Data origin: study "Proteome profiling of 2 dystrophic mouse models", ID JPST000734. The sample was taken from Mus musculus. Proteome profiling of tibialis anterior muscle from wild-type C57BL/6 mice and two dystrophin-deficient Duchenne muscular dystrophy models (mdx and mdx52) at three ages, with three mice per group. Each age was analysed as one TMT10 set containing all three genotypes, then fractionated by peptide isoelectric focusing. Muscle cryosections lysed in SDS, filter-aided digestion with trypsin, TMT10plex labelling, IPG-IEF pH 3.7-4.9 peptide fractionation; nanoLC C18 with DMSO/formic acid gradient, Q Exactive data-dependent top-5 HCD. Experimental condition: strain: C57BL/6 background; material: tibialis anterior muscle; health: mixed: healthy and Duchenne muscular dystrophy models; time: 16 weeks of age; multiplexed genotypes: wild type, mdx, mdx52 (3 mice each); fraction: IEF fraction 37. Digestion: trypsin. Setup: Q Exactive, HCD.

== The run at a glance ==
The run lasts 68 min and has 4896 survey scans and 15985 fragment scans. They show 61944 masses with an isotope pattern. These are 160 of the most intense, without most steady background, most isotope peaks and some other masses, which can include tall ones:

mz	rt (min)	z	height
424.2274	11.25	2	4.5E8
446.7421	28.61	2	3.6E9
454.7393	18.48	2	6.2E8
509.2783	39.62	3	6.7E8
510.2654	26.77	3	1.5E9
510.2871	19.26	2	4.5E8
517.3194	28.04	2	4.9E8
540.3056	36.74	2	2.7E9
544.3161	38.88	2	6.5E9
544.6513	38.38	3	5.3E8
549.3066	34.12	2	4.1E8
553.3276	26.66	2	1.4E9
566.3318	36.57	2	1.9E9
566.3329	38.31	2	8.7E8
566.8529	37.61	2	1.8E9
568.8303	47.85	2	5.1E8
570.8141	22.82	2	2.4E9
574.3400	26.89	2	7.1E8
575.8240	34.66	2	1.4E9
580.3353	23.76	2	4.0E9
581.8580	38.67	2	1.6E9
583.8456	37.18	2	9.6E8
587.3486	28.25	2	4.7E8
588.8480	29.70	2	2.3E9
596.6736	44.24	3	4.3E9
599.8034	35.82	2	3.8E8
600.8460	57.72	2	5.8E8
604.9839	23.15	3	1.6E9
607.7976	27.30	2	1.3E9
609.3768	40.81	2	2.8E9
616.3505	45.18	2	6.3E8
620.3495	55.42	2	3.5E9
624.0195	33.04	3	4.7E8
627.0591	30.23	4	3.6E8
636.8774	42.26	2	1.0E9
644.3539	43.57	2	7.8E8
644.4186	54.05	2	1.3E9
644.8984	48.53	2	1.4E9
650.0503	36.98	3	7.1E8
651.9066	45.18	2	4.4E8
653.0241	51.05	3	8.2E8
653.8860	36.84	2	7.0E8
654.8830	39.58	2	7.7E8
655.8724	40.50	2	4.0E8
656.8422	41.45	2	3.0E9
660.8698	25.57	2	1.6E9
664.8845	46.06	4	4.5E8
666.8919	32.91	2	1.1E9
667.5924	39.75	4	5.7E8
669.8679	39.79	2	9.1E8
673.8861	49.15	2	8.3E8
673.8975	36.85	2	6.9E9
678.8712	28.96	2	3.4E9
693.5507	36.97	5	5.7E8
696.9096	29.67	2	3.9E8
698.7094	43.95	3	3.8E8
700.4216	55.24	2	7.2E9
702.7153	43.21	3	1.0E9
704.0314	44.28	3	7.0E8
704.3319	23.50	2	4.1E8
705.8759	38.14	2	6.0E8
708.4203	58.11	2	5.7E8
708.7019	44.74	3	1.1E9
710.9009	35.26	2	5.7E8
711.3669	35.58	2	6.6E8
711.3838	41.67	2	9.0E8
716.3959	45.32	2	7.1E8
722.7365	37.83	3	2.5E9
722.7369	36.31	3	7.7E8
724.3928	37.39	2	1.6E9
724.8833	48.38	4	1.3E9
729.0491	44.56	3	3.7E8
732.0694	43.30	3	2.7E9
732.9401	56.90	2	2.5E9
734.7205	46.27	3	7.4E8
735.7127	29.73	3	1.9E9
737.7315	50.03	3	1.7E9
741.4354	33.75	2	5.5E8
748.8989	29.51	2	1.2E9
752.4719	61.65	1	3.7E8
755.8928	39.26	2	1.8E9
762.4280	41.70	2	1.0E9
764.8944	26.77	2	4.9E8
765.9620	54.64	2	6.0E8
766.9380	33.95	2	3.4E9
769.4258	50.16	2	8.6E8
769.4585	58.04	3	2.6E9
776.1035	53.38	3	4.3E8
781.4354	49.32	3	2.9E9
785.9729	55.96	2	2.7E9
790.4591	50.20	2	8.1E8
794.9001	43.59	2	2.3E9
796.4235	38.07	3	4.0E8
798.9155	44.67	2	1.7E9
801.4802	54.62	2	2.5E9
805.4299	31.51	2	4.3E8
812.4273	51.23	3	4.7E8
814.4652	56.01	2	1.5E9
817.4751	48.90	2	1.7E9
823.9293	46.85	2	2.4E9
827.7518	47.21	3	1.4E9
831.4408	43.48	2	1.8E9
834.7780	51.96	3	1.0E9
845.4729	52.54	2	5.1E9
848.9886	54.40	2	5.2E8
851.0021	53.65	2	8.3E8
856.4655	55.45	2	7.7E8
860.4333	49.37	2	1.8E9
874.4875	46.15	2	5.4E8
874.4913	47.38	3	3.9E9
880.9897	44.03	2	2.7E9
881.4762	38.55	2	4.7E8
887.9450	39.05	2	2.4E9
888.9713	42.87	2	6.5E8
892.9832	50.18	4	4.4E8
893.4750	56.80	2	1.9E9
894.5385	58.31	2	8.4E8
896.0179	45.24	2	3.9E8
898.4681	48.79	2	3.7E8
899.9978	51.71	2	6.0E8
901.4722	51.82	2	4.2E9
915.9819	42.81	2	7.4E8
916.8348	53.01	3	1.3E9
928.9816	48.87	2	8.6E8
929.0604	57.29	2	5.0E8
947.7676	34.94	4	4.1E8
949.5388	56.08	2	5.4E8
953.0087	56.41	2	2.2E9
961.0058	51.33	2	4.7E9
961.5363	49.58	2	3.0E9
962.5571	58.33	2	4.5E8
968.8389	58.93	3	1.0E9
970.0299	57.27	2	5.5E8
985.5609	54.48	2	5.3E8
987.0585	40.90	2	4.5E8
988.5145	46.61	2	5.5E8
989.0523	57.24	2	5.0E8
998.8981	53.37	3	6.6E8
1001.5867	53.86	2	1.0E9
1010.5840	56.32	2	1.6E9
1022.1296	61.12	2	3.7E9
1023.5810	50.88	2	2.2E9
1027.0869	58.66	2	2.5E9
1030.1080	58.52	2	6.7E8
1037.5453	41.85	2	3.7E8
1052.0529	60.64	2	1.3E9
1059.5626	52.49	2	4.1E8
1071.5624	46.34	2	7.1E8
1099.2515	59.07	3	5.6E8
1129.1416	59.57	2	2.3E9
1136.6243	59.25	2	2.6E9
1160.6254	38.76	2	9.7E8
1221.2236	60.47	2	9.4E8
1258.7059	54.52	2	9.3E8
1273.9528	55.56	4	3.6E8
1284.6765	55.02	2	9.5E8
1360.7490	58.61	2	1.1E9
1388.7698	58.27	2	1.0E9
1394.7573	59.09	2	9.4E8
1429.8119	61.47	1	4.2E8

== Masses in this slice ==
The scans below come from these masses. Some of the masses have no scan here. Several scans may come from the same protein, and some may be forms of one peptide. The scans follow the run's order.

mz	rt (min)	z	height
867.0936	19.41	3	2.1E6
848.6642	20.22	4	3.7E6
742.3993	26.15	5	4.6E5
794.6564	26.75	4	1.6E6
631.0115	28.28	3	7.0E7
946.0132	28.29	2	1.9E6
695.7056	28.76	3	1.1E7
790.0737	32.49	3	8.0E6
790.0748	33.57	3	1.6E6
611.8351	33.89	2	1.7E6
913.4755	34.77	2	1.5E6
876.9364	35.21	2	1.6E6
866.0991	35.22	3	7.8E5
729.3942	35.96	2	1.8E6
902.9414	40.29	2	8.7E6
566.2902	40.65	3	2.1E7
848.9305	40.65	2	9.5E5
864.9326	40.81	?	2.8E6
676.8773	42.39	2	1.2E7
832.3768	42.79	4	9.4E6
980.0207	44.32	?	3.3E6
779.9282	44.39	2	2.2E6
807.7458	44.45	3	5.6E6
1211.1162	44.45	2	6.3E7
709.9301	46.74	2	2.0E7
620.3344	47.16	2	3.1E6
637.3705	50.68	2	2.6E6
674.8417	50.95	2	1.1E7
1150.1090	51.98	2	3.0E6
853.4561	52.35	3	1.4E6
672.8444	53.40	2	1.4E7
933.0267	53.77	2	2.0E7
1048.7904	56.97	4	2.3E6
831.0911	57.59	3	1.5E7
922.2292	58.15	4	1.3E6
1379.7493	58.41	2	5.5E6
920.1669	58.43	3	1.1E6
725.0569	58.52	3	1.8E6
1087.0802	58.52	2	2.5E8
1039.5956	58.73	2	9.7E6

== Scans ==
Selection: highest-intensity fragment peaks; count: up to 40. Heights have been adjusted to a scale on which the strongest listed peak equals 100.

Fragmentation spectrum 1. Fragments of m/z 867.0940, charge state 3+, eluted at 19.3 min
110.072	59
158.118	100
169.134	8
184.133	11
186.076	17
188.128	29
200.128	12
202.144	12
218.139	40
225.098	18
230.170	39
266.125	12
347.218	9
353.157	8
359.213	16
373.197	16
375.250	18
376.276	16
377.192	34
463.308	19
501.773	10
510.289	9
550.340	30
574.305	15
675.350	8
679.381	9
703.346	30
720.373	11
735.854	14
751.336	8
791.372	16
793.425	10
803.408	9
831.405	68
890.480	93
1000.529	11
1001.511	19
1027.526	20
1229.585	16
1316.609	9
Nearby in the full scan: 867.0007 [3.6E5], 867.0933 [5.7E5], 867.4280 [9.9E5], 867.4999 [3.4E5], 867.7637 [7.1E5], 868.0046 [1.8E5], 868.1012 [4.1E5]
Sequences that fit:
1) (tmt)-ESQEQPVSDSHQQPNESSK(tmt) (confidence 99%)
Marked peaks: Imm-H (110.07), internal-SH (225.10), tag ion (230.17), internal-HQ (266.13), internal-SHQ (353.16), b1 (359.21), y1 (376.28), y2 (463.31), y3 (550.34), b3 (574.31), a4 (675.35), y4 (679.38), b4 (703.35), b12(2+) (791.37), y5 (793.43), a5 (803.41), b5 (831.41), y6 (890.48), y7-H2O (1000.53), y7-NH3 (1001.51), b7 (1027.53), b9 (1229.59), b10 (1316.61)

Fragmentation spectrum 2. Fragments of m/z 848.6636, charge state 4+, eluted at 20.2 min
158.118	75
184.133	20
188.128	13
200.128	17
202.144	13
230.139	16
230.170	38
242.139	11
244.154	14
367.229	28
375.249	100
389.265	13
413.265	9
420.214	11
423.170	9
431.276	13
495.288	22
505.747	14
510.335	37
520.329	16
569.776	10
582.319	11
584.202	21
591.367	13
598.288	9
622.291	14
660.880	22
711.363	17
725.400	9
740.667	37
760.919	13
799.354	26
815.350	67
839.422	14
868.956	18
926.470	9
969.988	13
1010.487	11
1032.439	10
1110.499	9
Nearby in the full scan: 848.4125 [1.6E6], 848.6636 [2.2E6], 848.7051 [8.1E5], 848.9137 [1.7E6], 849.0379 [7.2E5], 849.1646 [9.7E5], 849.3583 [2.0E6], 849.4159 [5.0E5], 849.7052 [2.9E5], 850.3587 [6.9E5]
Sequences that fit:
1) (tmt)-HQSEQGNQGQESDSEAEGEDK(tmt)AAGSK(tmt) at M+1 (confidence 99%)
Marked peaks: tag ion (230.17), b1 (367.23), b5(2+) (420.21), b2 (495.29), b7(2+) (505.75), y6(2+) (510.34), y3 (520.33), b8(2+) (569.78), b3 (582.32), y4 (591.37), b9(2+) (598.29), y9(2+) (660.88), b4 (711.36), y10(2+) (725.40), y11(2+) (760.92), b5 (839.42), y13(2+) (868.96), y14(2+) (926.47), y15(2+) (969.99), b7 (1010.49)

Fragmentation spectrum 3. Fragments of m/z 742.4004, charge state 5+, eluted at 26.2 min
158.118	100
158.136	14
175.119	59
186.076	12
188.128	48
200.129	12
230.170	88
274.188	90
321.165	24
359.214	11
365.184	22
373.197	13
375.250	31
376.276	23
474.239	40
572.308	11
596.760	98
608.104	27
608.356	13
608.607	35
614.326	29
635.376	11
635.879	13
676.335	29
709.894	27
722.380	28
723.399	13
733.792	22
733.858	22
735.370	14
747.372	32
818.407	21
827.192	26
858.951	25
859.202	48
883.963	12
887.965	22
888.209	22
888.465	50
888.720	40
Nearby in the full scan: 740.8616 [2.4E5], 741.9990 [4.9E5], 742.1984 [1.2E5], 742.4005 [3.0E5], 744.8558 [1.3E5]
Sequences that fit:
1) (tmt)-EDTTAASQEDTGK(tmt)K(tmt)EETK(tmt)PEPNEVR at M+2 (confidence 90%)
Marked peaks: y1 (175.12), tag ion (230.17), y2 (274.19), b1 (359.21), b2 (474.24), y5 (614.33), b4 (676.34), b5 (747.37), b6 (818.41)

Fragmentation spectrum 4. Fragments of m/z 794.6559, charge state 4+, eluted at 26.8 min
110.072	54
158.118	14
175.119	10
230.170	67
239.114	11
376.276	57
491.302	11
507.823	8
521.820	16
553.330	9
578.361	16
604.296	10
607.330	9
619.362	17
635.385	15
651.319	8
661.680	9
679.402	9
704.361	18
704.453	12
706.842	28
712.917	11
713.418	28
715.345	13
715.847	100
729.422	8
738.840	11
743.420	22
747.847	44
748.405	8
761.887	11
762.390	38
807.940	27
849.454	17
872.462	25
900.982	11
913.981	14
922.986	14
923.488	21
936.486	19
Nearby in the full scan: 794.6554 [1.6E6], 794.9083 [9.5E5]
Sequences that fit:
1) (tmt)-AEK(tmt)PSALNSEEETHEQSTEQDK(tmt) at M+1 (confidence 98%)
Marked peaks: Imm-H (110.07), tag ion (230.17), internal-TH (239.11), y1 (376.28), y2 (491.30), b6(2+) (521.82), b7(2+) (578.36), y3 (619.36), b8(2+) (635.39), b15(3+) (704.36), b10(2+) (743.42), y4 (748.41), b11(2+) (807.94), y5 (849.45), b12(2+) (872.46), b13-H2O(2+) (913.98), b13(2+) (922.99), b13(2+) isotope (923.49), y6 (936.49)

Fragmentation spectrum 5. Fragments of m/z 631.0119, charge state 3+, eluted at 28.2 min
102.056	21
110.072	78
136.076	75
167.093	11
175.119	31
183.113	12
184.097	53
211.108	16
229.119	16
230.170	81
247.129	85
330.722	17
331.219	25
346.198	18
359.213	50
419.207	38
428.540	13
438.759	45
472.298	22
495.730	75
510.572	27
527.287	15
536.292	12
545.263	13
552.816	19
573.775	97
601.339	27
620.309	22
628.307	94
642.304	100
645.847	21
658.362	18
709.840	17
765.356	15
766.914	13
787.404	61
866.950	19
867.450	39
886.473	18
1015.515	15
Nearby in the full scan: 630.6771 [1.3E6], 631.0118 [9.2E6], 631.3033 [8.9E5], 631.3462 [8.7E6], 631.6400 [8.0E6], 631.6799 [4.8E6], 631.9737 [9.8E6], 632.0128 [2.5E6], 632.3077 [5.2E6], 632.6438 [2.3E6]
Sequences that fit:
1) (tmt)-ELEGEVESEQK(tmt)R (confidence 99%)
Marked peaks: Imm-E (102.06), y1 (175.12), tag ion (230.17), y3(2+) (330.72), a1 (331.22), b1 (359.21), y5(2+) (438.76), b2 (472.30), y7(2+) (552.82), b3 (601.34), y9(2+) (645.85), b4 (658.36), y11(2+) (766.91), b5 (787.40), b6 (886.47), b7 (1015.52)

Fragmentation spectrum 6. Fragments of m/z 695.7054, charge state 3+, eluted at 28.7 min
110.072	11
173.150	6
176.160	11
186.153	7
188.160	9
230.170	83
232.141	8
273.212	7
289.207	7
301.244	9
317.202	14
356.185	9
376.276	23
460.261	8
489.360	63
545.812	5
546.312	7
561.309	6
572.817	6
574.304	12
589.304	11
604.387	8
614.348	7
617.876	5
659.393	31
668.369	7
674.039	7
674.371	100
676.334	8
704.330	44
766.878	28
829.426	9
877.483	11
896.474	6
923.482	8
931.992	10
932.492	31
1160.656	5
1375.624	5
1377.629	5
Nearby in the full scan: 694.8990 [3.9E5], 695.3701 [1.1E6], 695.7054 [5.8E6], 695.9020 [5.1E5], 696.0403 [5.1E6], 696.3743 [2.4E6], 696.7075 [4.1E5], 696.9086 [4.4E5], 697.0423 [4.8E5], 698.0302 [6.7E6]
Sequences that fit:
1) (tmt)-SE(me)EDM(ox)K(tmt)GSEDLK(tmt) (confidence 85%)
Marked peaks: tag ion (230.17), a1 (289.21), b1 (317.20), y1 (376.28), b2 (460.26), y2 (489.36), a3 (561.31), b3 (589.30), y3 (604.39), y7(2+) (617.88), prec-CH4SO(3+) (674.37), a4 (676.33), b4 (704.33), y6 (877.48)

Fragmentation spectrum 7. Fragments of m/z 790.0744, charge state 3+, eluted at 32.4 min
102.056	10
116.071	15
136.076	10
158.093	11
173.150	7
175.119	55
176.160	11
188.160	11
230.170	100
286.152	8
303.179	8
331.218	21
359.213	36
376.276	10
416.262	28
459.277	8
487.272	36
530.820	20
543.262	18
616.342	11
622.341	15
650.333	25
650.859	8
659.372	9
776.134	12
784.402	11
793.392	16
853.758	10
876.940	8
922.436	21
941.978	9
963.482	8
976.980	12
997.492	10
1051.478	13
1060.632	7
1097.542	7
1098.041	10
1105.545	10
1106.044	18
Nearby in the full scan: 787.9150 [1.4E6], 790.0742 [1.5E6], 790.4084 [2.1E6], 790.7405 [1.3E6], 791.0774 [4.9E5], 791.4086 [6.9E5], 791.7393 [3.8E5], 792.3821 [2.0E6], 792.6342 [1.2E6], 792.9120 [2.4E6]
Sequences that fit:
1) (tmt)-EQYE(me)EEQESK(tmt)AELQR (confidence 90%)
Marked peaks: Imm-E (102.06), Imm-Y (136.08), y1-NH3 (158.09), y1 (175.12), tag ion (230.17), y2-NH3 (286.15), y2 (303.18), a1 (331.22), b1 (359.21), y3 (416.26), a2 (459.28), b2 (487.27), y7(2+) (530.82), y5 (616.34), a3 (622.34), b3 (650.33), y9-NH3(2+) (650.86), y9(2+) (659.37), prec-NH3(3+) (784.40), b4 (793.39), b10(2+) (876.94), b5 (922.44), b12(2+) (976.98), b6 (1051.48), y7 (1060.63), b14(2+) (1097.54), b14(2+) isotope (1098.04)

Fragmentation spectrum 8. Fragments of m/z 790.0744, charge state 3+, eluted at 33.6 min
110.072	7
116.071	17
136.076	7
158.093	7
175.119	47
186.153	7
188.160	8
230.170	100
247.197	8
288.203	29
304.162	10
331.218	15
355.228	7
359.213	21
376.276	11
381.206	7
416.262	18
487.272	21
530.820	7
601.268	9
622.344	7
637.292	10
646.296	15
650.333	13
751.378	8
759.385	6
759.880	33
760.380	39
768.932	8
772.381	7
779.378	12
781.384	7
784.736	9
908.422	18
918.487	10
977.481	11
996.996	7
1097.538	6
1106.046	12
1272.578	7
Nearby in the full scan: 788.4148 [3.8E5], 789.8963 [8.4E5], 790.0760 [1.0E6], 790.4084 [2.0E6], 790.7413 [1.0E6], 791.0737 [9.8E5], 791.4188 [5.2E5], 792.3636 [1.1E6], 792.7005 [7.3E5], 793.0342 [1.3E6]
Sequences that fit:
1) (tmt)-EQYEEE(me)QESK(tmt)AELQR (confidence 45%)
2) (tmt)-EQYEEEQE(me)SK(tmt)AELQR (confidence 40%)
Marked peaks, assuming the first: Imm-Y (136.08), y1-NH3 (158.09), y1 (175.12), tag ion (230.17), a1 (331.22), b1 (359.21), y3 (416.26), b2 (487.27), y7(2+) (530.82), a3 (622.34), b3 (650.33), a4 (751.38), b4 (779.38), b5 (908.42), y14-NH3(2+) (997.00)

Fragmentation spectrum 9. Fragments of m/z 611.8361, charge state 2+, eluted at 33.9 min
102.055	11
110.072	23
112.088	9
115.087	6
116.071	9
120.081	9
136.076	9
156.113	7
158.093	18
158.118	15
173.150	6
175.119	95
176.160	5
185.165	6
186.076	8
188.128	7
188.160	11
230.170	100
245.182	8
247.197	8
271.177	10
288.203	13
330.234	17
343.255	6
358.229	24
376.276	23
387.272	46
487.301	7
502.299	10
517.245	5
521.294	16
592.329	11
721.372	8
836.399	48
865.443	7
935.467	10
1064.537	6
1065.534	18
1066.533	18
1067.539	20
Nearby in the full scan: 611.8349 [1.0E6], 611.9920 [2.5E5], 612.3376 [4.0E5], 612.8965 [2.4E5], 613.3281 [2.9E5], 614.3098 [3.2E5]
Sequences that fit:
1) (tmt)-QYAEDVIR (confidence 99%)
Marked peaks: Imm-E (102.06), Imm-R-NH3 (112.09), Imm-Y (136.08), y1-NH3 (158.09), y1 (175.12), tag ion (230.17), y2-NH3 (271.18), y2 (288.20), a1 (330.23), b1 (358.23), y3 (387.27), y4 (502.30), b2 (521.29), b3 (592.33), b4 (721.37), b5 (836.40), y7 (865.44), b6 (935.47)

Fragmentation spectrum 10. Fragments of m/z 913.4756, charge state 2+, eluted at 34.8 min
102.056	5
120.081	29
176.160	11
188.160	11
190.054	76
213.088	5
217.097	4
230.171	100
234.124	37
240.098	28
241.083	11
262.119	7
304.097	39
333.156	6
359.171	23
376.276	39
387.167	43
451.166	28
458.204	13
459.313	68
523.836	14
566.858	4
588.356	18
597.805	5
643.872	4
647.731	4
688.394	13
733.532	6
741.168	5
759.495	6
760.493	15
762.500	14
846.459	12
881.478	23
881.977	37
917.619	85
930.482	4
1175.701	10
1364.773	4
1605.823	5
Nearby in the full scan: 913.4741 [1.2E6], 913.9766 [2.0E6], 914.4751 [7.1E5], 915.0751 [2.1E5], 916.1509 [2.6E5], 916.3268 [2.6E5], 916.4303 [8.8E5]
Sequences that fit:
1) (ac)-M(ox)NFAEEEPSK(tmt)K(tmt) (confidence 99%)
Marked peaks: Imm-E (102.06), Imm-F (120.08), b1 (190.05), tag ion (230.17), internal-NF-CO (234.12), b2-CH4SO (240.10), internal-NF (262.12), b2 (304.10), internal-NFA (333.16), y1 (376.28), b3-CH4SO (387.17), b3 (451.17), b4-CH4SO (458.20), y5(2+) (523.84), y6(2+) (588.36), y7-H2O(2+) (643.87), y8(2+) (688.39), y2 (733.53), prec-CH4SO(2+) (881.48), prec-CH4SO(2+) isotope (881.98), y4 (917.62), y6 (1175.70)

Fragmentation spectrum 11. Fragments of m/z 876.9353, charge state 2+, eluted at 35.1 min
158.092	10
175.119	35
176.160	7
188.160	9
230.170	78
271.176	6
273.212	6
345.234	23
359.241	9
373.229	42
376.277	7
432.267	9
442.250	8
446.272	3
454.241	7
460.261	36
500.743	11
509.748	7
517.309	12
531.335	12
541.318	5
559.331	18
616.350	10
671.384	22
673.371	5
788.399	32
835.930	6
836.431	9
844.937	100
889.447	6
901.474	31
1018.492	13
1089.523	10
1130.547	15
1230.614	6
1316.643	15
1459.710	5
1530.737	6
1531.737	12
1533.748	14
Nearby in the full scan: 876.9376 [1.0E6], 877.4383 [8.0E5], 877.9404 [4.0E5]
Sequences that fit:
1) (tmt)-E(me)SVGGDTEAM(ox)ASALR (confidence 90%)
Marked peaks: y1-NH3 (158.09), y1 (175.12), tag ion (230.17), y2-NH3 (271.18), a1 (345.23), y3 (359.24), b1 (373.23), a2 (432.27), b2-H2O (442.25), y4 (446.27), b2 (460.26), y5 (517.31), a3 (531.34), b3-H2O (541.32), b3 (559.33), b4 (616.35), y7-CH4SO (671.38), b5 (673.37), b6 (788.40), prec-CH4SO(2+) (844.94), b7 (889.45), y9-CH4SO (901.47), b8 (1018.49), b9 (1089.52), y12-CH4SO (1130.55), y14-CH4SO (1316.64)

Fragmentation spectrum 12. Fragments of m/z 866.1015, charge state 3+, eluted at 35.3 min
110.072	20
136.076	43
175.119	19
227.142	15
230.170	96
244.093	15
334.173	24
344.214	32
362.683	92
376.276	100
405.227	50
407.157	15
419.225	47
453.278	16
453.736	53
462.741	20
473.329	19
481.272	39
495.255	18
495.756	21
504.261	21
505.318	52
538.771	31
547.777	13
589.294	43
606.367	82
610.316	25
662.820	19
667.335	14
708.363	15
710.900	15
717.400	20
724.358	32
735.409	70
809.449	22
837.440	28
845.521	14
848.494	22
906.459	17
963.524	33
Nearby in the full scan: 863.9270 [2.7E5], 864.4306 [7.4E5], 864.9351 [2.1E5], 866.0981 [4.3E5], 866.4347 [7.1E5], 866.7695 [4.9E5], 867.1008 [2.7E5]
Sequences that fit:
1) (tmt)-NHEGGLSTSTEYQDIETEK(tmt) (confidence 99%)
Marked peaks: Imm-H (110.07), Imm-Y (136.08), tag ion (230.17), internal-QD (244.09), b4(2+) (334.17), b1 (344.21), b5(2+) (362.68), y1 (376.28), internal-YQD (407.16), b6(2+) (419.23), a2 (453.28), b7-H2O(2+) (453.74), b7(2+) (462.74), b2 (481.27), b8-H2O(2+) (504.26), y2 (505.32), b9-H2O(2+) (547.78), y3 (606.37), b3 (610.32), b11-H2O(2+) (662.82), b4 (667.34), y4-H2O (717.40), b5 (724.36), y4 (735.41), a6 (809.45), b6 (837.44), y5 (848.49), b7-H2O (906.46), y6 (963.52)

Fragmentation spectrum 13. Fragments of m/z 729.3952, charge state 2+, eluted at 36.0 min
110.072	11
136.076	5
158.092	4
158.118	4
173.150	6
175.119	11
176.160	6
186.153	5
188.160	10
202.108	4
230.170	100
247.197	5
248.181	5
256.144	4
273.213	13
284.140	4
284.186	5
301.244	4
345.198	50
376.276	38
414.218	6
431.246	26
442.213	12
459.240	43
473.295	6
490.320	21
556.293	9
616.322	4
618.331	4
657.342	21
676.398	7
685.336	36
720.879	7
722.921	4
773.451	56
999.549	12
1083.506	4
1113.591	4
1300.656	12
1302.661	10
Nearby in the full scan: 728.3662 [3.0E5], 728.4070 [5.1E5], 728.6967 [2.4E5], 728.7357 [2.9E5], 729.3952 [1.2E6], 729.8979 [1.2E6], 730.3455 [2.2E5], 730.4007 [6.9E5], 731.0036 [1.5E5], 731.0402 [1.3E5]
Sequences that fit:
1) (tmt)-N(deam)NPEPWNK(tmt) (confidence 99%)
Marked peaks: tag ion (230.17), internal-PW-CO (256.14), internal-PW (284.14), b1 (345.20), y1 (376.28), a2 (431.25), b2-NH3 (442.21), b2 (459.24), y2-NH3 (473.30), y2 (490.32), b3 (556.29), a4 (657.34), y3 (676.40), b4 (685.34), prec-NH3(2+) (720.88), y4 (773.45), y6 (999.55), y7 (1113.59)

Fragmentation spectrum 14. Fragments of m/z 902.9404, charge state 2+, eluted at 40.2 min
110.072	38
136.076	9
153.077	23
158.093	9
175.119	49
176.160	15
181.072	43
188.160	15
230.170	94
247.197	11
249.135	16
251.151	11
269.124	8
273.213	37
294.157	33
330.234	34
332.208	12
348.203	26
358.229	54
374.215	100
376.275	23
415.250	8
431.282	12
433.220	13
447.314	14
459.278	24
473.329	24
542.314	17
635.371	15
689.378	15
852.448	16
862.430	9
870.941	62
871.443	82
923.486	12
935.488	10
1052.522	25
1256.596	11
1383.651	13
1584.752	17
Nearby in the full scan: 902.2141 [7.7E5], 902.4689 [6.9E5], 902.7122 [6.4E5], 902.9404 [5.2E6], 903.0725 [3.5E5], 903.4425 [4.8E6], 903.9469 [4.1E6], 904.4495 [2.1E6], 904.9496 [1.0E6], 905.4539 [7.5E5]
Sequences that fit:
1) (tmt)-QTM(ox)FYAEVTDAQR (confidence 90%)
Marked peaks: Imm-Y (136.08), y1-NH3 (158.09), y1 (175.12), tag ion (230.17), a1 (330.23), b1 (358.23), y3 (374.22), a2 (431.28), b2 (459.28), b3-CH4SO (542.31), b4-CH4SO (689.38), b5-CH4SO (852.45), prec-CH4SO(2+) (870.94), y8-H2O (871.44), b6-CH4SO (923.49), b7-CH4SO (1052.52), y12-CH4SO (1383.65)

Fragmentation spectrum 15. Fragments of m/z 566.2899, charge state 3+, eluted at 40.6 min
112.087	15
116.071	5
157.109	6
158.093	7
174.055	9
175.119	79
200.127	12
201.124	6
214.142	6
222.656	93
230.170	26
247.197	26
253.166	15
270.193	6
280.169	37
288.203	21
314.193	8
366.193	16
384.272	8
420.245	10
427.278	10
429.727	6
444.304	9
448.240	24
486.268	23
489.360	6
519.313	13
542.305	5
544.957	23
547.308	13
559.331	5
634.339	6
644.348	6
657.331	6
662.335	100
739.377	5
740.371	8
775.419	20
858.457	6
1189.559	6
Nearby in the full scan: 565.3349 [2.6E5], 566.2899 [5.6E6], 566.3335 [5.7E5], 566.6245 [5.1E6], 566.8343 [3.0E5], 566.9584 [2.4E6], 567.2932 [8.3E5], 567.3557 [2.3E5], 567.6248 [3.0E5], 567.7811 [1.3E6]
Sequences that fit:
1) (tmt)-W(diox)VDLTM(ox)DDIRR (confidence 90%)
Marked peaks: Imm-R-NH3 (112.09), y1-H2O (157.11), y1-NH3 (158.09), y1 (175.12), y3-NH3(2+) (214.14), y3(2+) (222.66), tag ion (230.17), internal-IR (270.19), y4(2+) (280.17), y2-NH3 (314.19), a1 (420.25), y3-NH3 (427.28), y3 (444.30), b1 (448.24), a2 (519.31), y4-NH3 (542.31), prec-CH4SO(3+) (544.96), b2 (547.31), y4 (559.33), a3 (634.34), y5-NH3 (657.33), b3 (662.34), b4 (775.42), b5-H2O (858.46), b8-CH4SO (1189.56)

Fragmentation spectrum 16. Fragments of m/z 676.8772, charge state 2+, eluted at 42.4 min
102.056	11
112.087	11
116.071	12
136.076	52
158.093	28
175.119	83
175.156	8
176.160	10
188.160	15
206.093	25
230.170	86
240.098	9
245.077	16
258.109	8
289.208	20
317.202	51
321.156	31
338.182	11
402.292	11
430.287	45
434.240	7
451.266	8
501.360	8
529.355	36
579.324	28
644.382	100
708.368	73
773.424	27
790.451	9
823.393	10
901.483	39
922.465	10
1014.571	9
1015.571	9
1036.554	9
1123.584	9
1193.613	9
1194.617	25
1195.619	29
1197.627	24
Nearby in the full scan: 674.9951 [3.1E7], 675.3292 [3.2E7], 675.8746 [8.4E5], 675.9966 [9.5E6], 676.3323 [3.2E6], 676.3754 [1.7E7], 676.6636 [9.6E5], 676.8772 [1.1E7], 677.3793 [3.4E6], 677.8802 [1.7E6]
Sequences that fit:
1) (tmt)-SLVDEQLYR at M+1 (confidence 99%)
Marked peaks: Imm-E (102.06), Imm-R-NH3 (112.09), Imm-Y (136.08), y1-NH3 (158.09), y1 (175.12), tag ion (230.17), internal-EQ-H2O (240.10), internal-DE (245.08), internal-EQ (258.11), a1 (289.21), b1 (317.20), y2-NH3 (321.16), y2 (338.18), a2 (402.29), b2 (430.29), y3-NH3 (434.24), y3 (451.27), a3 (501.36), b3 (529.36), y4 (579.32), b4 (644.38), y5 (708.37), b5 (773.42), y6 (823.39), b6 (901.48), y7 (922.47), b7 (1014.57), b7 isotope (1015.57)

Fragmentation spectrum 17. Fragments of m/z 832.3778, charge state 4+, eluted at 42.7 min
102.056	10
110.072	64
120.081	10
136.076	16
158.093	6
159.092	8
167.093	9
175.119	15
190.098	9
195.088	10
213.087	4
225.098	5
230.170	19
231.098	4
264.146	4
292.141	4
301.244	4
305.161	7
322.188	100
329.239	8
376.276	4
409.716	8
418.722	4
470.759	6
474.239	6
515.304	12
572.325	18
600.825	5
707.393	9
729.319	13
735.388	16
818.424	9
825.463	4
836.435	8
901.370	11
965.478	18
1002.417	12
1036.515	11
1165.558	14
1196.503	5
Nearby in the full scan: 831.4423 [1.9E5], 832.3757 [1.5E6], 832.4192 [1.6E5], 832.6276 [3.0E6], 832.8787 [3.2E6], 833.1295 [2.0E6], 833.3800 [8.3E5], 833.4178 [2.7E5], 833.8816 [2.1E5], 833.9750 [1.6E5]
Sequences that fit:
1) (tmt)-VGEGYTEAEPGHSGGLSSWGHTGDYEDFR (confidence 99%)
Marked peaks: Imm-E (102.06), Imm-H (110.07), Imm-F (120.08), Imm-Y (136.08), y1-NH3 (158.09), Imm-W (159.09), internal-GH-CO (167.09), y1 (175.12), internal-GH (195.09), internal-TE-H2O (213.09), internal-HS (225.10), tag ion (230.17), internal-TE (231.10), internal-PGH (292.14), a1 (301.24), y2-NH3 (305.16), y2 (322.19), b1 (329.24), internal-LSSW (474.24), b3 (515.30), b4 (572.33), a5 (707.39), y5 (729.32), b5 (735.39), b6-H2O (818.42), b6 (836.44), y7 (901.37), b7 (965.48), y8 (1002.42), b8 (1036.52), b9 (1165.56), y10 (1196.50)

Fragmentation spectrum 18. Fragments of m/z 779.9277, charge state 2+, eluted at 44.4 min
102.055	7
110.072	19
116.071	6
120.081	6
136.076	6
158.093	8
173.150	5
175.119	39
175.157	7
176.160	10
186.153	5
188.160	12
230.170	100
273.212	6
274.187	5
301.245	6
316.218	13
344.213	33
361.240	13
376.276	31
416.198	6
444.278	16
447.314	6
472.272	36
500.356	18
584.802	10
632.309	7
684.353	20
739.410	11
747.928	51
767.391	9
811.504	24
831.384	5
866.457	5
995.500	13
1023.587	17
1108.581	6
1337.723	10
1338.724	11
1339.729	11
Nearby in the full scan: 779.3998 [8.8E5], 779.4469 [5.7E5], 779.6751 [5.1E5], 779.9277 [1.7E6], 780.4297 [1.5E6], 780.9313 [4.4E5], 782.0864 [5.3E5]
Sequences that fit:
1) (tmt)-NQPDM(ox)VELLVR (confidence 95%)
Marked peaks: Imm-E (102.06), y1-NH3 (158.09), y1 (175.12), tag ion (230.17), y2 (274.19), a1 (316.22), b1 (344.21), a2 (444.28), b2 (472.27), y4 (500.36), b4 (684.35), prec-CH4SO(2+) (747.93), b5-CH4SO (767.39), y7-CH4SO (811.50), b5 (831.38), b6-CH4SO (866.46), b7-CH4SO (995.50), y9-CH4SO (1023.59), b8-CH4SO (1108.58)

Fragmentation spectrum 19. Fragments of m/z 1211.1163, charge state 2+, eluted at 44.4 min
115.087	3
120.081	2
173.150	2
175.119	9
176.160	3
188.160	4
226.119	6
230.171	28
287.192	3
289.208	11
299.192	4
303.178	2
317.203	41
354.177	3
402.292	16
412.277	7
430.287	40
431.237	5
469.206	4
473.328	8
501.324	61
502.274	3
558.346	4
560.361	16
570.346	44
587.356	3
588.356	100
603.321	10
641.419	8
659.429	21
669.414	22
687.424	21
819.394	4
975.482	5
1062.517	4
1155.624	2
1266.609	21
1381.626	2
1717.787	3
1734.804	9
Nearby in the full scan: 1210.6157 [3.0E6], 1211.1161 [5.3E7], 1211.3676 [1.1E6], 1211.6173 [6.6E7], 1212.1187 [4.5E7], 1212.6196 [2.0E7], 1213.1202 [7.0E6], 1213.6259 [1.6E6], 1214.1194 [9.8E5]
Sequences that fit:
1) (tmt)-SLASVPQQN(deam)GFSGVSETAGAQR (confidence 98%)
Marked peaks: Imm-F (120.08), y1 (175.12), internal-PQ (226.12), tag ion (230.17), a1 (289.21), y2 (303.18), b1 (317.20), internal-PQQ (354.18), a2 (402.29), b2-H2O (412.28), b2 (430.29), y4 (431.24), internal-PQQN(deam) (469.21), a3 (473.33), b3 (501.32), y5 (502.27), a4 (560.36), b4-H2O (570.35), b4 (588.36), y6 (603.32), a5 (659.43), b5-H2O (669.41), b5 (687.42), y8 (819.39), y10 (975.48), y11 (1062.52), b9 (1155.62), y13 (1266.61), y14 (1381.63), y17-NH3 (1717.79), y17 (1734.80)

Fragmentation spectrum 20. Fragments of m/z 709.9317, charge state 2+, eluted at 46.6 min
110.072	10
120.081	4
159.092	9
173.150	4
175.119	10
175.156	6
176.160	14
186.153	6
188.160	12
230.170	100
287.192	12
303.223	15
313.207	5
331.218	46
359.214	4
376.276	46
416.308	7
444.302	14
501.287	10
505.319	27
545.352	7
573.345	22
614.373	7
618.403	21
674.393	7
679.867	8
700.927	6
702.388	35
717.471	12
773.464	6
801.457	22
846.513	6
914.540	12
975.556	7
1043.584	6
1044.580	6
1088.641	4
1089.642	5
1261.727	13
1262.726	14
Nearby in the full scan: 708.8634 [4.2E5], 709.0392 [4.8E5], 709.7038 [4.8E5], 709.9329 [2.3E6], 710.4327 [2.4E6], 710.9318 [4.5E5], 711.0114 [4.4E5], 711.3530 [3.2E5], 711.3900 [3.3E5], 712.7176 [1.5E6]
Sequences that fit:
1) (tmt)-TIEEVIEK(tmt) (confidence 50%)
2) (tmt)-TLEEVLEK(tmt) (confidence 50%)
Marked peaks, assuming the first: tag ion (230.17), a1 (303.22), b1 (331.22), y1 (376.28), a2 (416.31), b2 (444.30), y2 (505.32), a3 (545.35), b3 (573.35), y3 (618.40), a4 (674.39), prec-H2O(2+) (700.93), b4 (702.39), y4 (717.47), a5 (773.46), b5 (801.46), y5 (846.51), b6 (914.54), y6 (975.56), b7 (1043.58), b7 isotope (1044.58), y7 (1088.64), y7 isotope (1089.64)

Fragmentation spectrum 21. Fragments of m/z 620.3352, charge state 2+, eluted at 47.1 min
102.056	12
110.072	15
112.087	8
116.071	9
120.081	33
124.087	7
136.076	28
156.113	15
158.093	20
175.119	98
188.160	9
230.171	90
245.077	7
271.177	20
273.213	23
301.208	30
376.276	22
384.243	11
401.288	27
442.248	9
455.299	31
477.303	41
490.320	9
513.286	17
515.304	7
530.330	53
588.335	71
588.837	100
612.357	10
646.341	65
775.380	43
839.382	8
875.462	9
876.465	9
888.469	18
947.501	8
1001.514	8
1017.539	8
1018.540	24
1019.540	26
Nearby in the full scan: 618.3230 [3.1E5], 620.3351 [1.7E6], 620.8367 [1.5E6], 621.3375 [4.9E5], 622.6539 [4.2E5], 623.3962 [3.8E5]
Sequences that fit:
1) (tmt)-AM(ox)FDEILR (confidence 99%)
Marked peaks: Imm-E (102.06), Imm-R-NH3 (112.09), Imm-F (120.08), y1-NH3 (158.09), y1 (175.12), tag ion (230.17), y2-NH3 (271.18), a1 (273.21), b1 (301.21), b2-CH4SO (384.24), y3 (401.29), y4 (530.33), prec-CH4SO(2+) (588.34), prec-CH4SO(2+) isotope (588.84), b4-CH4SO (646.34), b5-CH4SO (775.38), b5 (839.38), y7-CH4SO (875.46), y7-CH4SO isotope (876.47), b6-CH4SO (888.47)

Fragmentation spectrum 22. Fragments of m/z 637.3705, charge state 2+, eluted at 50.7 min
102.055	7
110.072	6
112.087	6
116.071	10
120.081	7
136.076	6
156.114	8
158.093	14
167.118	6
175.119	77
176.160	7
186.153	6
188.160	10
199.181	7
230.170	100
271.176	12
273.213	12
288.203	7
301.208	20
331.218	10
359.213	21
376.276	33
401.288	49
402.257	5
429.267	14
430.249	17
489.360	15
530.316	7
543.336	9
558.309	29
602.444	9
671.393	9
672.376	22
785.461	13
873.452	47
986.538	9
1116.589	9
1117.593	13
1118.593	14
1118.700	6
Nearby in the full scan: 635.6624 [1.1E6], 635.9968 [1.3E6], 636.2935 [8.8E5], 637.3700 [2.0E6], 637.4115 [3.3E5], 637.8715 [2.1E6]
Sequences that fit:
1) (tmt)-AQELSDLLR (confidence 99%)
Marked peaks: Imm-E (102.06), Imm-R-NH3 (112.09), y1-NH3 (158.09), y1 (175.12), tag ion (230.17), y2-NH3 (271.18), a1 (273.21), y2 (288.20), b1 (301.21), y3 (401.29), b2 (429.27), a3 (530.32), b3 (558.31), b4 (671.39), b6 (873.45), b7 (986.54)

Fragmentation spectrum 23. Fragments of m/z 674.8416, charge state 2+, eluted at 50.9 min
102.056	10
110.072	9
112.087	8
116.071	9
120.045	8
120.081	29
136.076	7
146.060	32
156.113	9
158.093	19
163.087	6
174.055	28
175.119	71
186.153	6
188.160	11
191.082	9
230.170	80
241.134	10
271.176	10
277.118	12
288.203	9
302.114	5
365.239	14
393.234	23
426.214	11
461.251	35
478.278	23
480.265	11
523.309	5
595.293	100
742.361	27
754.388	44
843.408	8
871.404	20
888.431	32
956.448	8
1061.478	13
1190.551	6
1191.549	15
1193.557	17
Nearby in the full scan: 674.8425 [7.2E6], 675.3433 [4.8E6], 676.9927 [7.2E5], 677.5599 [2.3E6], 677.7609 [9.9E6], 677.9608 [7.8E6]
Sequences that fit:
1) (tmt)-YSDFEW(kyn)LR (confidence 90%)
Marked peaks: Imm-E (102.06), Imm-R-NH3 (112.09), Imm-F (120.08), Imm-Y (136.08), y1-NH3 (158.09), y1 (175.12), tag ion (230.17), y2-NH3 (271.18), internal-FE (277.12), y2 (288.20), a1 (365.24), b1 (393.23), y3-NH3 (461.25), y3 (478.28), b2 (480.27), b3 (595.29), b4 (742.36), y5 (754.39), a5 (843.41), b5 (871.40), y7 (956.45), b6 (1061.48)

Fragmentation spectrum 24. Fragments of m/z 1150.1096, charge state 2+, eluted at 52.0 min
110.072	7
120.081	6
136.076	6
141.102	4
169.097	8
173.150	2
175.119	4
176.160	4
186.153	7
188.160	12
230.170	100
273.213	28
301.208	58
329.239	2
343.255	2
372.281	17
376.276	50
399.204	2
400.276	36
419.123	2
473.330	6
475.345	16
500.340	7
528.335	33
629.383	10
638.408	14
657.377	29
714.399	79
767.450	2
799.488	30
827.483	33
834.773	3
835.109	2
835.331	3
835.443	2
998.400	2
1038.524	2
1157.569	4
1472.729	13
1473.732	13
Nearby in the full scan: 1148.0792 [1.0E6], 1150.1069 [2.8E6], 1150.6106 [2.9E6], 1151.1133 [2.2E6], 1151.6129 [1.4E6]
Sequences that fit:
1) (tmt)-AVQEGIPAFTC(cam)EEYVK(tmt) (confidence 99%)
Marked peaks: Imm-F (120.08), Imm-Y (136.08), internal-PA-CO (141.10), internal-PA (169.10), tag ion (230.17), a1 (273.21), b1 (301.21), a2 (372.28), y1 (376.28), b2 (400.28), internal-C(cam)EE (419.12), y2 (475.35), a3 (500.34), b3 (528.34), a4 (629.38), y3 (638.41), b4 (657.38), b5 (714.40), y4 (767.45), a6 (799.49), b6 (827.48), y7 (1157.57), y10 (1472.73), y10 isotope (1473.73)

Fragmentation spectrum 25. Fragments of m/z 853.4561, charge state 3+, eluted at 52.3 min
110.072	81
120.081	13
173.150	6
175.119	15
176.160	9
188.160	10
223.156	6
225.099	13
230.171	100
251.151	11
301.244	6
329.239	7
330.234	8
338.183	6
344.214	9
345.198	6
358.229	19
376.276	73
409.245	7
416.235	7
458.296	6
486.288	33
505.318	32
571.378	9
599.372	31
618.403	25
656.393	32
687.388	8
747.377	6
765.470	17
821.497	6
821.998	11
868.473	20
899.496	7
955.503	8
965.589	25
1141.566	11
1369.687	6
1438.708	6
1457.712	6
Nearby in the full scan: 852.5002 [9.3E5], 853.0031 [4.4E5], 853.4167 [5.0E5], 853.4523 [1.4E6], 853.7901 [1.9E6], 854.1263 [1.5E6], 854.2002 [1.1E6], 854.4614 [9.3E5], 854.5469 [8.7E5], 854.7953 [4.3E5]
Sequences that fit:
1) (tmt)-QQLGPN(deam)SGEVESHLSFLEK(tmt) (confidence 98%)
Marked peaks: Imm-H (110.07), Imm-F (120.08), internal-HL-CO (223.16), internal-SH (225.10), tag ion (230.17), internal-HL (251.15), a1 (330.23), internal-SHL (338.18), b1 (358.23), y1 (376.28), a2 (458.30), b2 (486.29), y2 (505.32), a3 (571.38), b3 (599.37), y3 (618.40), b4 (656.39), y4 (765.47), b6 (868.47), b7 (955.50), y6 (965.59), b9 (1141.57), b11 (1369.69), b12-H2O (1438.71)

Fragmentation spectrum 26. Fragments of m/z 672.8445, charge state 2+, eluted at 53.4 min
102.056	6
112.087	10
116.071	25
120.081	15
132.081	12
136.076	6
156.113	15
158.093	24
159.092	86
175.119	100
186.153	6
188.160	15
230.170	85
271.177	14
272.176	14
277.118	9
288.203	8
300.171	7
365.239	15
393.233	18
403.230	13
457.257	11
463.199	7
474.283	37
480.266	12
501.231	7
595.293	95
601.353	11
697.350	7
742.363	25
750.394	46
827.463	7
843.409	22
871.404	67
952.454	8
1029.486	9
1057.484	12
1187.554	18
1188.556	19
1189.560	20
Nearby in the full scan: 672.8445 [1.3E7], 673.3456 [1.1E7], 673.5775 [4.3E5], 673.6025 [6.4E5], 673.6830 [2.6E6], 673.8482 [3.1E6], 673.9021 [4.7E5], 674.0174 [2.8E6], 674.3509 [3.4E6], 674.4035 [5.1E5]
Against scan 23, this peptide measures about 3.99 Da lighter. Recurring here: scan 23's b1, b2, b3, b4, b5, y1 and y2. Shifted by that mass: scan 23's b6 to 1057.48, y3 to 474.28, y5 to 750.39, y7 to 952.45.
Sequences that fit:
1) (tmt)-YSDFEWLR (confidence 99%)
Marked peaks: Imm-E (102.06), Imm-R-NH3 (112.09), Imm-F (120.08), Imm-Y (136.08), y1-NH3 (158.09), Imm-W (159.09), y1 (175.12), tag ion (230.17), y2-NH3 (271.18), internal-WL-CO (272.18), internal-FE (277.12), y2 (288.20), internal-WL (300.17), a1 (365.24), b1 (393.23), y3-NH3 (457.26), internal-FEW (463.20), y3 (474.28), b2 (480.27), b3 (595.29), b4 (742.36), y5 (750.39), a5 (843.41), b5 (871.40), y7 (952.45), a6 (1029.49), b6 (1057.48)

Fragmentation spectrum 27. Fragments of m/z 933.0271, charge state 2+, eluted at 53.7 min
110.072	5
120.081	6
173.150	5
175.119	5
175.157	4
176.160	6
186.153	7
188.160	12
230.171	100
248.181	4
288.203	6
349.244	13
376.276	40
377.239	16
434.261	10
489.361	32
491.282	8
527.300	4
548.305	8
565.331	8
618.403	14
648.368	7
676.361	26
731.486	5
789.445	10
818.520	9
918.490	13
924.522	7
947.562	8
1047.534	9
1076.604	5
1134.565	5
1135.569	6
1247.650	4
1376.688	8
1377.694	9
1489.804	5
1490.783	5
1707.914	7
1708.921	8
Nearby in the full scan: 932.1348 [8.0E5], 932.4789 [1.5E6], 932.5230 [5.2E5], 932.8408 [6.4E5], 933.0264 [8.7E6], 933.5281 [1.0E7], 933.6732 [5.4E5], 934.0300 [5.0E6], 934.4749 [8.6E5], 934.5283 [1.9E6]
Sequences that fit:
1) (tmt)-FGGGQLEESLELK(tmt) (confidence 99%)
Marked peaks: Imm-F (120.08), tag ion (230.17), a1 (349.24), y1 (376.28), b1 (377.24), b2 (434.26), y2 (489.36), b3 (491.28), b4 (548.31), y3 (618.40), a5 (648.37), b5 (676.36), y4 (731.49), b6 (789.45), y5 (818.52), b7 (918.49), y6 (947.56), b8 (1047.53), y7 (1076.60), b9 (1134.57), b9 isotope (1135.57), b10 (1247.65), b11 (1376.69), b11 isotope (1377.69)

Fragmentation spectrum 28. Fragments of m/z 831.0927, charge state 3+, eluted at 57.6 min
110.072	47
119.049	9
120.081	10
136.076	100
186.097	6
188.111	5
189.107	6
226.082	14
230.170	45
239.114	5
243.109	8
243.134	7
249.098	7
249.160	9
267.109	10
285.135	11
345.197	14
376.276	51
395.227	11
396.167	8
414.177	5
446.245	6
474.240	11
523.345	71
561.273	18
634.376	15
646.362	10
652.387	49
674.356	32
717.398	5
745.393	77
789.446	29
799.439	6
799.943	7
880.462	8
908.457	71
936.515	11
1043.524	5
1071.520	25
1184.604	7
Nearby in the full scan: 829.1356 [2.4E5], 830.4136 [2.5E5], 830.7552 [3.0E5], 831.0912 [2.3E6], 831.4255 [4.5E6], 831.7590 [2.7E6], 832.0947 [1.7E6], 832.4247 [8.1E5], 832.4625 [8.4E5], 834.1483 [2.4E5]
Sequences that fit:
1) (tmt)-DESLAYYIENQFHEFK(tmt) (confidence 99%)
Marked peaks: Imm-H (110.07), Imm-F (120.08), Imm-Y (136.08), tag ion (230.17), internal-HE-CO (239.11), internal-NQ (243.11), internal-IE (243.13), internal-HE-H2O (249.10), internal-HE (267.11), internal-FH (285.14), b1 (345.20), y1 (376.28), y4(2+) (395.23), internal-FHE-H2O (396.17), internal-FHE (414.18), a2 (446.25), b2 (474.24), y2 (523.35), b3 (561.27), y3-H2O (634.38), a4 (646.36), y3 (652.39), b4 (674.36), a5 (717.40), b5 (745.39), y4 (789.45), a6 (880.46), b6 (908.46), y5 (936.52), a7 (1043.52), b7 (1071.52), b8 (1184.60)

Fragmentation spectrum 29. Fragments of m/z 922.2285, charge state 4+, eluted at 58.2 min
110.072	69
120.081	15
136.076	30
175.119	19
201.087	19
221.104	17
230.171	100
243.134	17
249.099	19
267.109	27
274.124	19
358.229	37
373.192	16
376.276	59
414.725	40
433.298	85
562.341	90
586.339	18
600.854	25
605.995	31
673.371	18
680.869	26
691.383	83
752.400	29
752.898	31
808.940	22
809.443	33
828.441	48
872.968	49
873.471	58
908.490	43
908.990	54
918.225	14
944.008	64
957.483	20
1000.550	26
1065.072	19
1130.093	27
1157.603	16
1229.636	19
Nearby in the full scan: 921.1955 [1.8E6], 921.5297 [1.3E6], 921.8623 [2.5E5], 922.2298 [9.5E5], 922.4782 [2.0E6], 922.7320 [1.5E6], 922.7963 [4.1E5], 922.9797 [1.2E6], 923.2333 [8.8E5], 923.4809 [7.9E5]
Sequences that fit:
1) (tmt)-QVEQEK(tmt)C(cam)E(me)LQAALEEAEASLEHEEGK(tmt) (confidence 45%)
2) (tmt)-QVEQEK(tmt)C(cam)E(me)IQAALEEAEASLEHEEGK(tmt) (confidence 45%)
Marked peaks, assuming the first: Imm-H (110.07), internal-EA (201.09), tag ion (230.17), internal-LE (243.13), internal-EH-H2O (249.10), internal-EH (267.11), b1 (358.23), y1 (376.28), y5(2+) (414.73), y2 (433.30), y3 (562.34), b3 (586.34), b6(2+) (600.85), y4-H2O (673.37), b7(2+) (680.87), y4 (691.38), b8(2+) (752.40), b8(2+) isotope (752.90), b9(2+) (808.94), b9(2+) isotope (809.44), y5 (828.44), b10(2+) (872.97), b10(2+) isotope (873.47), b11(2+) (908.49), b11(2+) isotope (908.99), b12(2+) (944.01), y6 (957.48), b13(2+) (1000.55), b14(2+) (1065.07), y8 (1157.60), b17(2+) (1229.64)

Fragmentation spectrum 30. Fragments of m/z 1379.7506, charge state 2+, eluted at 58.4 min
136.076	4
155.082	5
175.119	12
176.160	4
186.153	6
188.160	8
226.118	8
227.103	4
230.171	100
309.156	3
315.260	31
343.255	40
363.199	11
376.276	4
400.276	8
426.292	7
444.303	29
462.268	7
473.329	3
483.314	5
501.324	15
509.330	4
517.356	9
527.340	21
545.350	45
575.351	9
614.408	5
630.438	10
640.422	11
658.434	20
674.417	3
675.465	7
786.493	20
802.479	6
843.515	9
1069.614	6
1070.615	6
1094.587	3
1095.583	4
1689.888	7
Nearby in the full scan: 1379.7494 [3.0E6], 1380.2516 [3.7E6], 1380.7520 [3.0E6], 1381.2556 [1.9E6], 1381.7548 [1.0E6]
Sequences that fit:
1) (tmt)-ITTIQGPEPGALQEYEQVLVSTR (confidence 99%)
Marked peaks: Imm-Y (136.08), internal-GP (155.08), y1 (175.12), internal-PGA (226.12), internal-PE (227.10), tag ion (230.17), a1 (315.26), b1 (343.26), y3 (363.20), b2-H2O (426.29), b2 (444.30), y4 (462.27), a3 (517.36), b3-H2O (527.34), b3 (545.35), y5 (575.35), a4 (630.44), b4-H2O (640.42), b4 (658.43), y6 (674.42), b5 (786.49), y7 (802.48), b6 (843.52), b8 (1069.61), b8 isotope (1070.62), y9 (1094.59), y9 isotope (1095.58), y15 (1689.89)

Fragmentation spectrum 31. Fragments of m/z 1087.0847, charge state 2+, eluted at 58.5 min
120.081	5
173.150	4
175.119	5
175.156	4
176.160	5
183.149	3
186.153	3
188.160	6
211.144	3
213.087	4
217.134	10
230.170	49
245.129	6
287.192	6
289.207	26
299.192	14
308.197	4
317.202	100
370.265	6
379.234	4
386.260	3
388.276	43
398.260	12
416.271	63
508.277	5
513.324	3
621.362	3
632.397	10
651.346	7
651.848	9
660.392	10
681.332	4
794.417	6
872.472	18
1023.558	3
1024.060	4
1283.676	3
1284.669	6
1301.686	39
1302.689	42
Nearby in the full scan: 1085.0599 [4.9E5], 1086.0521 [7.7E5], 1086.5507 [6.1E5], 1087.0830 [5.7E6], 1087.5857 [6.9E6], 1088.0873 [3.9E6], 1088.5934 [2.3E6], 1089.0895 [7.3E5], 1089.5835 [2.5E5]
Sequences that fit:
1) (tmt)-SVPFPDPPLAEISFSNAR (confidence 90%)
Marked peaks: Imm-F (120.08), y1 (175.12), internal-PL-CO (183.15), internal-PL (211.14), internal-PD (213.09), internal-PF-CO (217.13), tag ion (230.17), internal-PF (245.13), a1 (289.21), internal-PPL (308.20), b1 (317.20), internal-PPLA (379.23), a2 (388.28), b2-H2O (398.26), b2 (416.27), internal-PPLAE (508.28), b3 (513.32), internal-PPLAEI (621.36), a4 (632.40), y12(2+) (651.35), y12(2+) isotope (651.85), b4 (660.39), y6 (681.33), y7 (794.42), b6 (872.47), y12-H2O (1283.68), y12-NH3 (1284.67), y12 (1301.69), y12 isotope (1302.69)

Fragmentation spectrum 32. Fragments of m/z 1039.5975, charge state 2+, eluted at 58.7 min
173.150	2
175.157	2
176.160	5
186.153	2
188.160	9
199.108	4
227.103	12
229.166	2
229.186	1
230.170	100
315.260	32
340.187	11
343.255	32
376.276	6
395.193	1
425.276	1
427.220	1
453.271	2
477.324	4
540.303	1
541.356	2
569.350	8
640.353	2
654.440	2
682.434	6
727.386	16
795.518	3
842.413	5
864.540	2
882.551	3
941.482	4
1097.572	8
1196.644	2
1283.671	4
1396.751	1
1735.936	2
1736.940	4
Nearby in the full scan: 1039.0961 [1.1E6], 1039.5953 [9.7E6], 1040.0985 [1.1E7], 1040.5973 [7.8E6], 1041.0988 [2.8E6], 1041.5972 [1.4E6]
Sequences that fit:
1) (tmt)-IPELLSVGVVDSM(diox)TK(tmt) (confidence 90%)
Marked peaks: internal-PE-CO (199.11), internal-PE (227.10), tag ion (230.17), a1 (315.26), internal-PEL (340.19), b1 (343.26), y1 (376.28), internal-PELL (453.27), y2 (477.32), internal-PELLS (540.30), a3 (541.36), b3 (569.35), y3 (640.35), a4 (654.44), b4 (682.43), y4 (727.39), b5 (795.52), y5 (842.41), b6-H2O (864.54), b6 (882.55), y6 (941.48), y8 (1097.57), y9 (1196.64), y10 (1283.67), y11 (1396.75), y14 (1735.94), y14 isotope (1736.94)

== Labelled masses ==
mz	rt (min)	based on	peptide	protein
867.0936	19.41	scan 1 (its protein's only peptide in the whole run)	(tmt)-ESQEQPVSDSHQQPNESSK(tmt)	Sparcl1 (rests on one peptide)
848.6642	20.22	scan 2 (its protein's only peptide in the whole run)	(tmt)-HQSEQGNQGQESDSEAEGEDK(tmt)AAGSK(tmt) at M+1	Sparcl1 (rests on one peptide)
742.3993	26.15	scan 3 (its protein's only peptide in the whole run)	(tmt)-EDTTAASQEDTGK(tmt)K(tmt)EETK(tmt)PEPNEVR at M+2	Smtnl1 (rests on one peptide)
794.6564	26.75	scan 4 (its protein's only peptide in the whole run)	(tmt)-AEK(tmt)PSALNSEEETHEQSTEQDK(tmt) at M+1	Sparcl1 (rests on one peptide)
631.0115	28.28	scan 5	(tmt)-ELEGEVESEQK(tmt)R	Myh2
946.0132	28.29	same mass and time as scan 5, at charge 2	(tmt)-ELEGEVESEQK(tmt)R	Myh2
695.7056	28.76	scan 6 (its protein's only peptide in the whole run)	(tmt)-SE(me)EDM(ox)K(tmt)GSEDLK(tmt)	Mb (rests on one peptide)
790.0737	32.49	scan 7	(tmt)-EQYE(me)EEQESK(tmt)AELQR	Myh2
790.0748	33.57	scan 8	(tmt)-EQYEEE(me)QESK(tmt)AELQR (site uncertain)	Myh2
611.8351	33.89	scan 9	(tmt)-QYAEDVIR	Hdhd5
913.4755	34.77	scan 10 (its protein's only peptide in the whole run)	(ac)-M(ox)NFAEEEPSK(tmt)K(tmt)	Enpep (rests on one peptide)
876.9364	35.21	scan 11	(tmt)-E(me)SVGGDTEAM(ox)ASALR	Mpi
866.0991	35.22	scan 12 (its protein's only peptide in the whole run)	(tmt)-NHEGGLSTSTEYQDIETEK(tmt)	Slco3a1 (rests on one peptide)
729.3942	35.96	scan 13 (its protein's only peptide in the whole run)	(tmt)-N(deam)NPEPWNK(tmt)	Ndufa4 (rests on one peptide)
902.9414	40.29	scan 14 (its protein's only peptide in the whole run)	(tmt)-QTM(ox)FYAEVTDAQR	Nudt14 (rests on one peptide)
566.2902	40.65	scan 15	(tmt)-W(diox)VDLTM(ox)DDIRR	Pitpna
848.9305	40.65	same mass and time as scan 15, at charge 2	(tmt)-W(diox)VDLTM(ox)DDIRR	Pitpna
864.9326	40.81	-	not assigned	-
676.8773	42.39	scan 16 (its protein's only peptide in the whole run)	(tmt)-SLVDEQLYR at M+1	Myo18b (rests on one peptide)
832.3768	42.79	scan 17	(tmt)-VGEGYTEAEPGHSGGLSSWGHTGDYEDFR	Igfn1
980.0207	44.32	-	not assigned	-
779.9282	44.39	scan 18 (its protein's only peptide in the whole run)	(tmt)-NQPDM(ox)VELLVR	Asb6 (rests on one peptide)
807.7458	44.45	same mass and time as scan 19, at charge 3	(tmt)-SLASVPQQN(deam)GFSGVSETAGAQR	Synpo2
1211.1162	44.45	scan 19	(tmt)-SLASVPQQN(deam)GFSGVSETAGAQR	Synpo2
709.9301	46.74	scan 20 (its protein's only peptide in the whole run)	(tmt)-TIEEVIEK(tmt) (I or L uncertain)	Iqca1l (or a close relative) (rests on one peptide)
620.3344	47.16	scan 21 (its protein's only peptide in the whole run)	(tmt)-AM(ox)FDEILR	Hs1bp3 (rests on one peptide)
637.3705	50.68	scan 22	(tmt)-AQELSDLLR	Hdhd5
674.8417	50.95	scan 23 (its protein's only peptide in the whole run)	(tmt)-YSDFEW(kyn)LR	Snx3 (rests on one peptide)
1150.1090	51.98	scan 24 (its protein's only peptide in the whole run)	(tmt)-AVQEGIPAFTC(cam)EEYVK(tmt)	Dis3 (rests on one peptide)
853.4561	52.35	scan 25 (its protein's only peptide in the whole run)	(tmt)-QQLGPN(deam)SGEVESHLSFLEK(tmt)	Apoa4 (rests on one peptide)
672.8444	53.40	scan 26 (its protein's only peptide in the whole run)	(tmt)-YSDFEWLR	Snx3 (rests on one peptide)
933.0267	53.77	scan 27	(tmt)-FGGGQLEESLELK(tmt)	Mars1
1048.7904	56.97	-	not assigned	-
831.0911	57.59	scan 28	(tmt)-DESLAYYIENQFHEFK(tmt)	Tfrc
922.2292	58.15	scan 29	(tmt)-QVEQEK(tmt)C(cam)E(me)LQAALEEAEASLEHEEGK(tmt) (I or L uncertain)	Myh2 (or a close relative)
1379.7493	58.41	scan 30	(tmt)-ITTIQGPEPGALQEYEQVLVSTR	Ank1
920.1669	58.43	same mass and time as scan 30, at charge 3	(tmt)-ITTIQGPEPGALQEYEQVLVSTR	Ank1
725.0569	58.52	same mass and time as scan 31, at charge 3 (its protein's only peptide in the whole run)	(tmt)-SVPFPDPPLAEISFSNAR	Naca (rests on one peptide)
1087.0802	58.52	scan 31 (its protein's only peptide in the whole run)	(tmt)-SVPFPDPPLAEISFSNAR	Naca (rests on one peptide)
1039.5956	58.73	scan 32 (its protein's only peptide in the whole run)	(tmt)-IPELLSVGVVDSM(diox)TK(tmt)	Serpinb1a (rests on one peptide)

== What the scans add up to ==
- Scans 1, 2 and 4: 3 peptides of SPARC-like protein 1 (Sparcl1, P70663). These scans cover residues 62-83, 154-172 and 259-284 of its 650 residues.
- Scans 5, 7, 8 and 29: 3 peptides of Myosin-2 (Myh2, G3UW82). These scans cover residues 1352-1366, 1539-1564 and 1828-1839 of its 1942 residues. 1 of the peptides could also come from a close relative.
- Scans 9 and 22: 2 peptides of Haloacid dehalogenase-like hydrolase domain-containing 5 (Hdhd5, Q91WM2). These scans cover residues 100-108 and 285-292 of its 419 residues.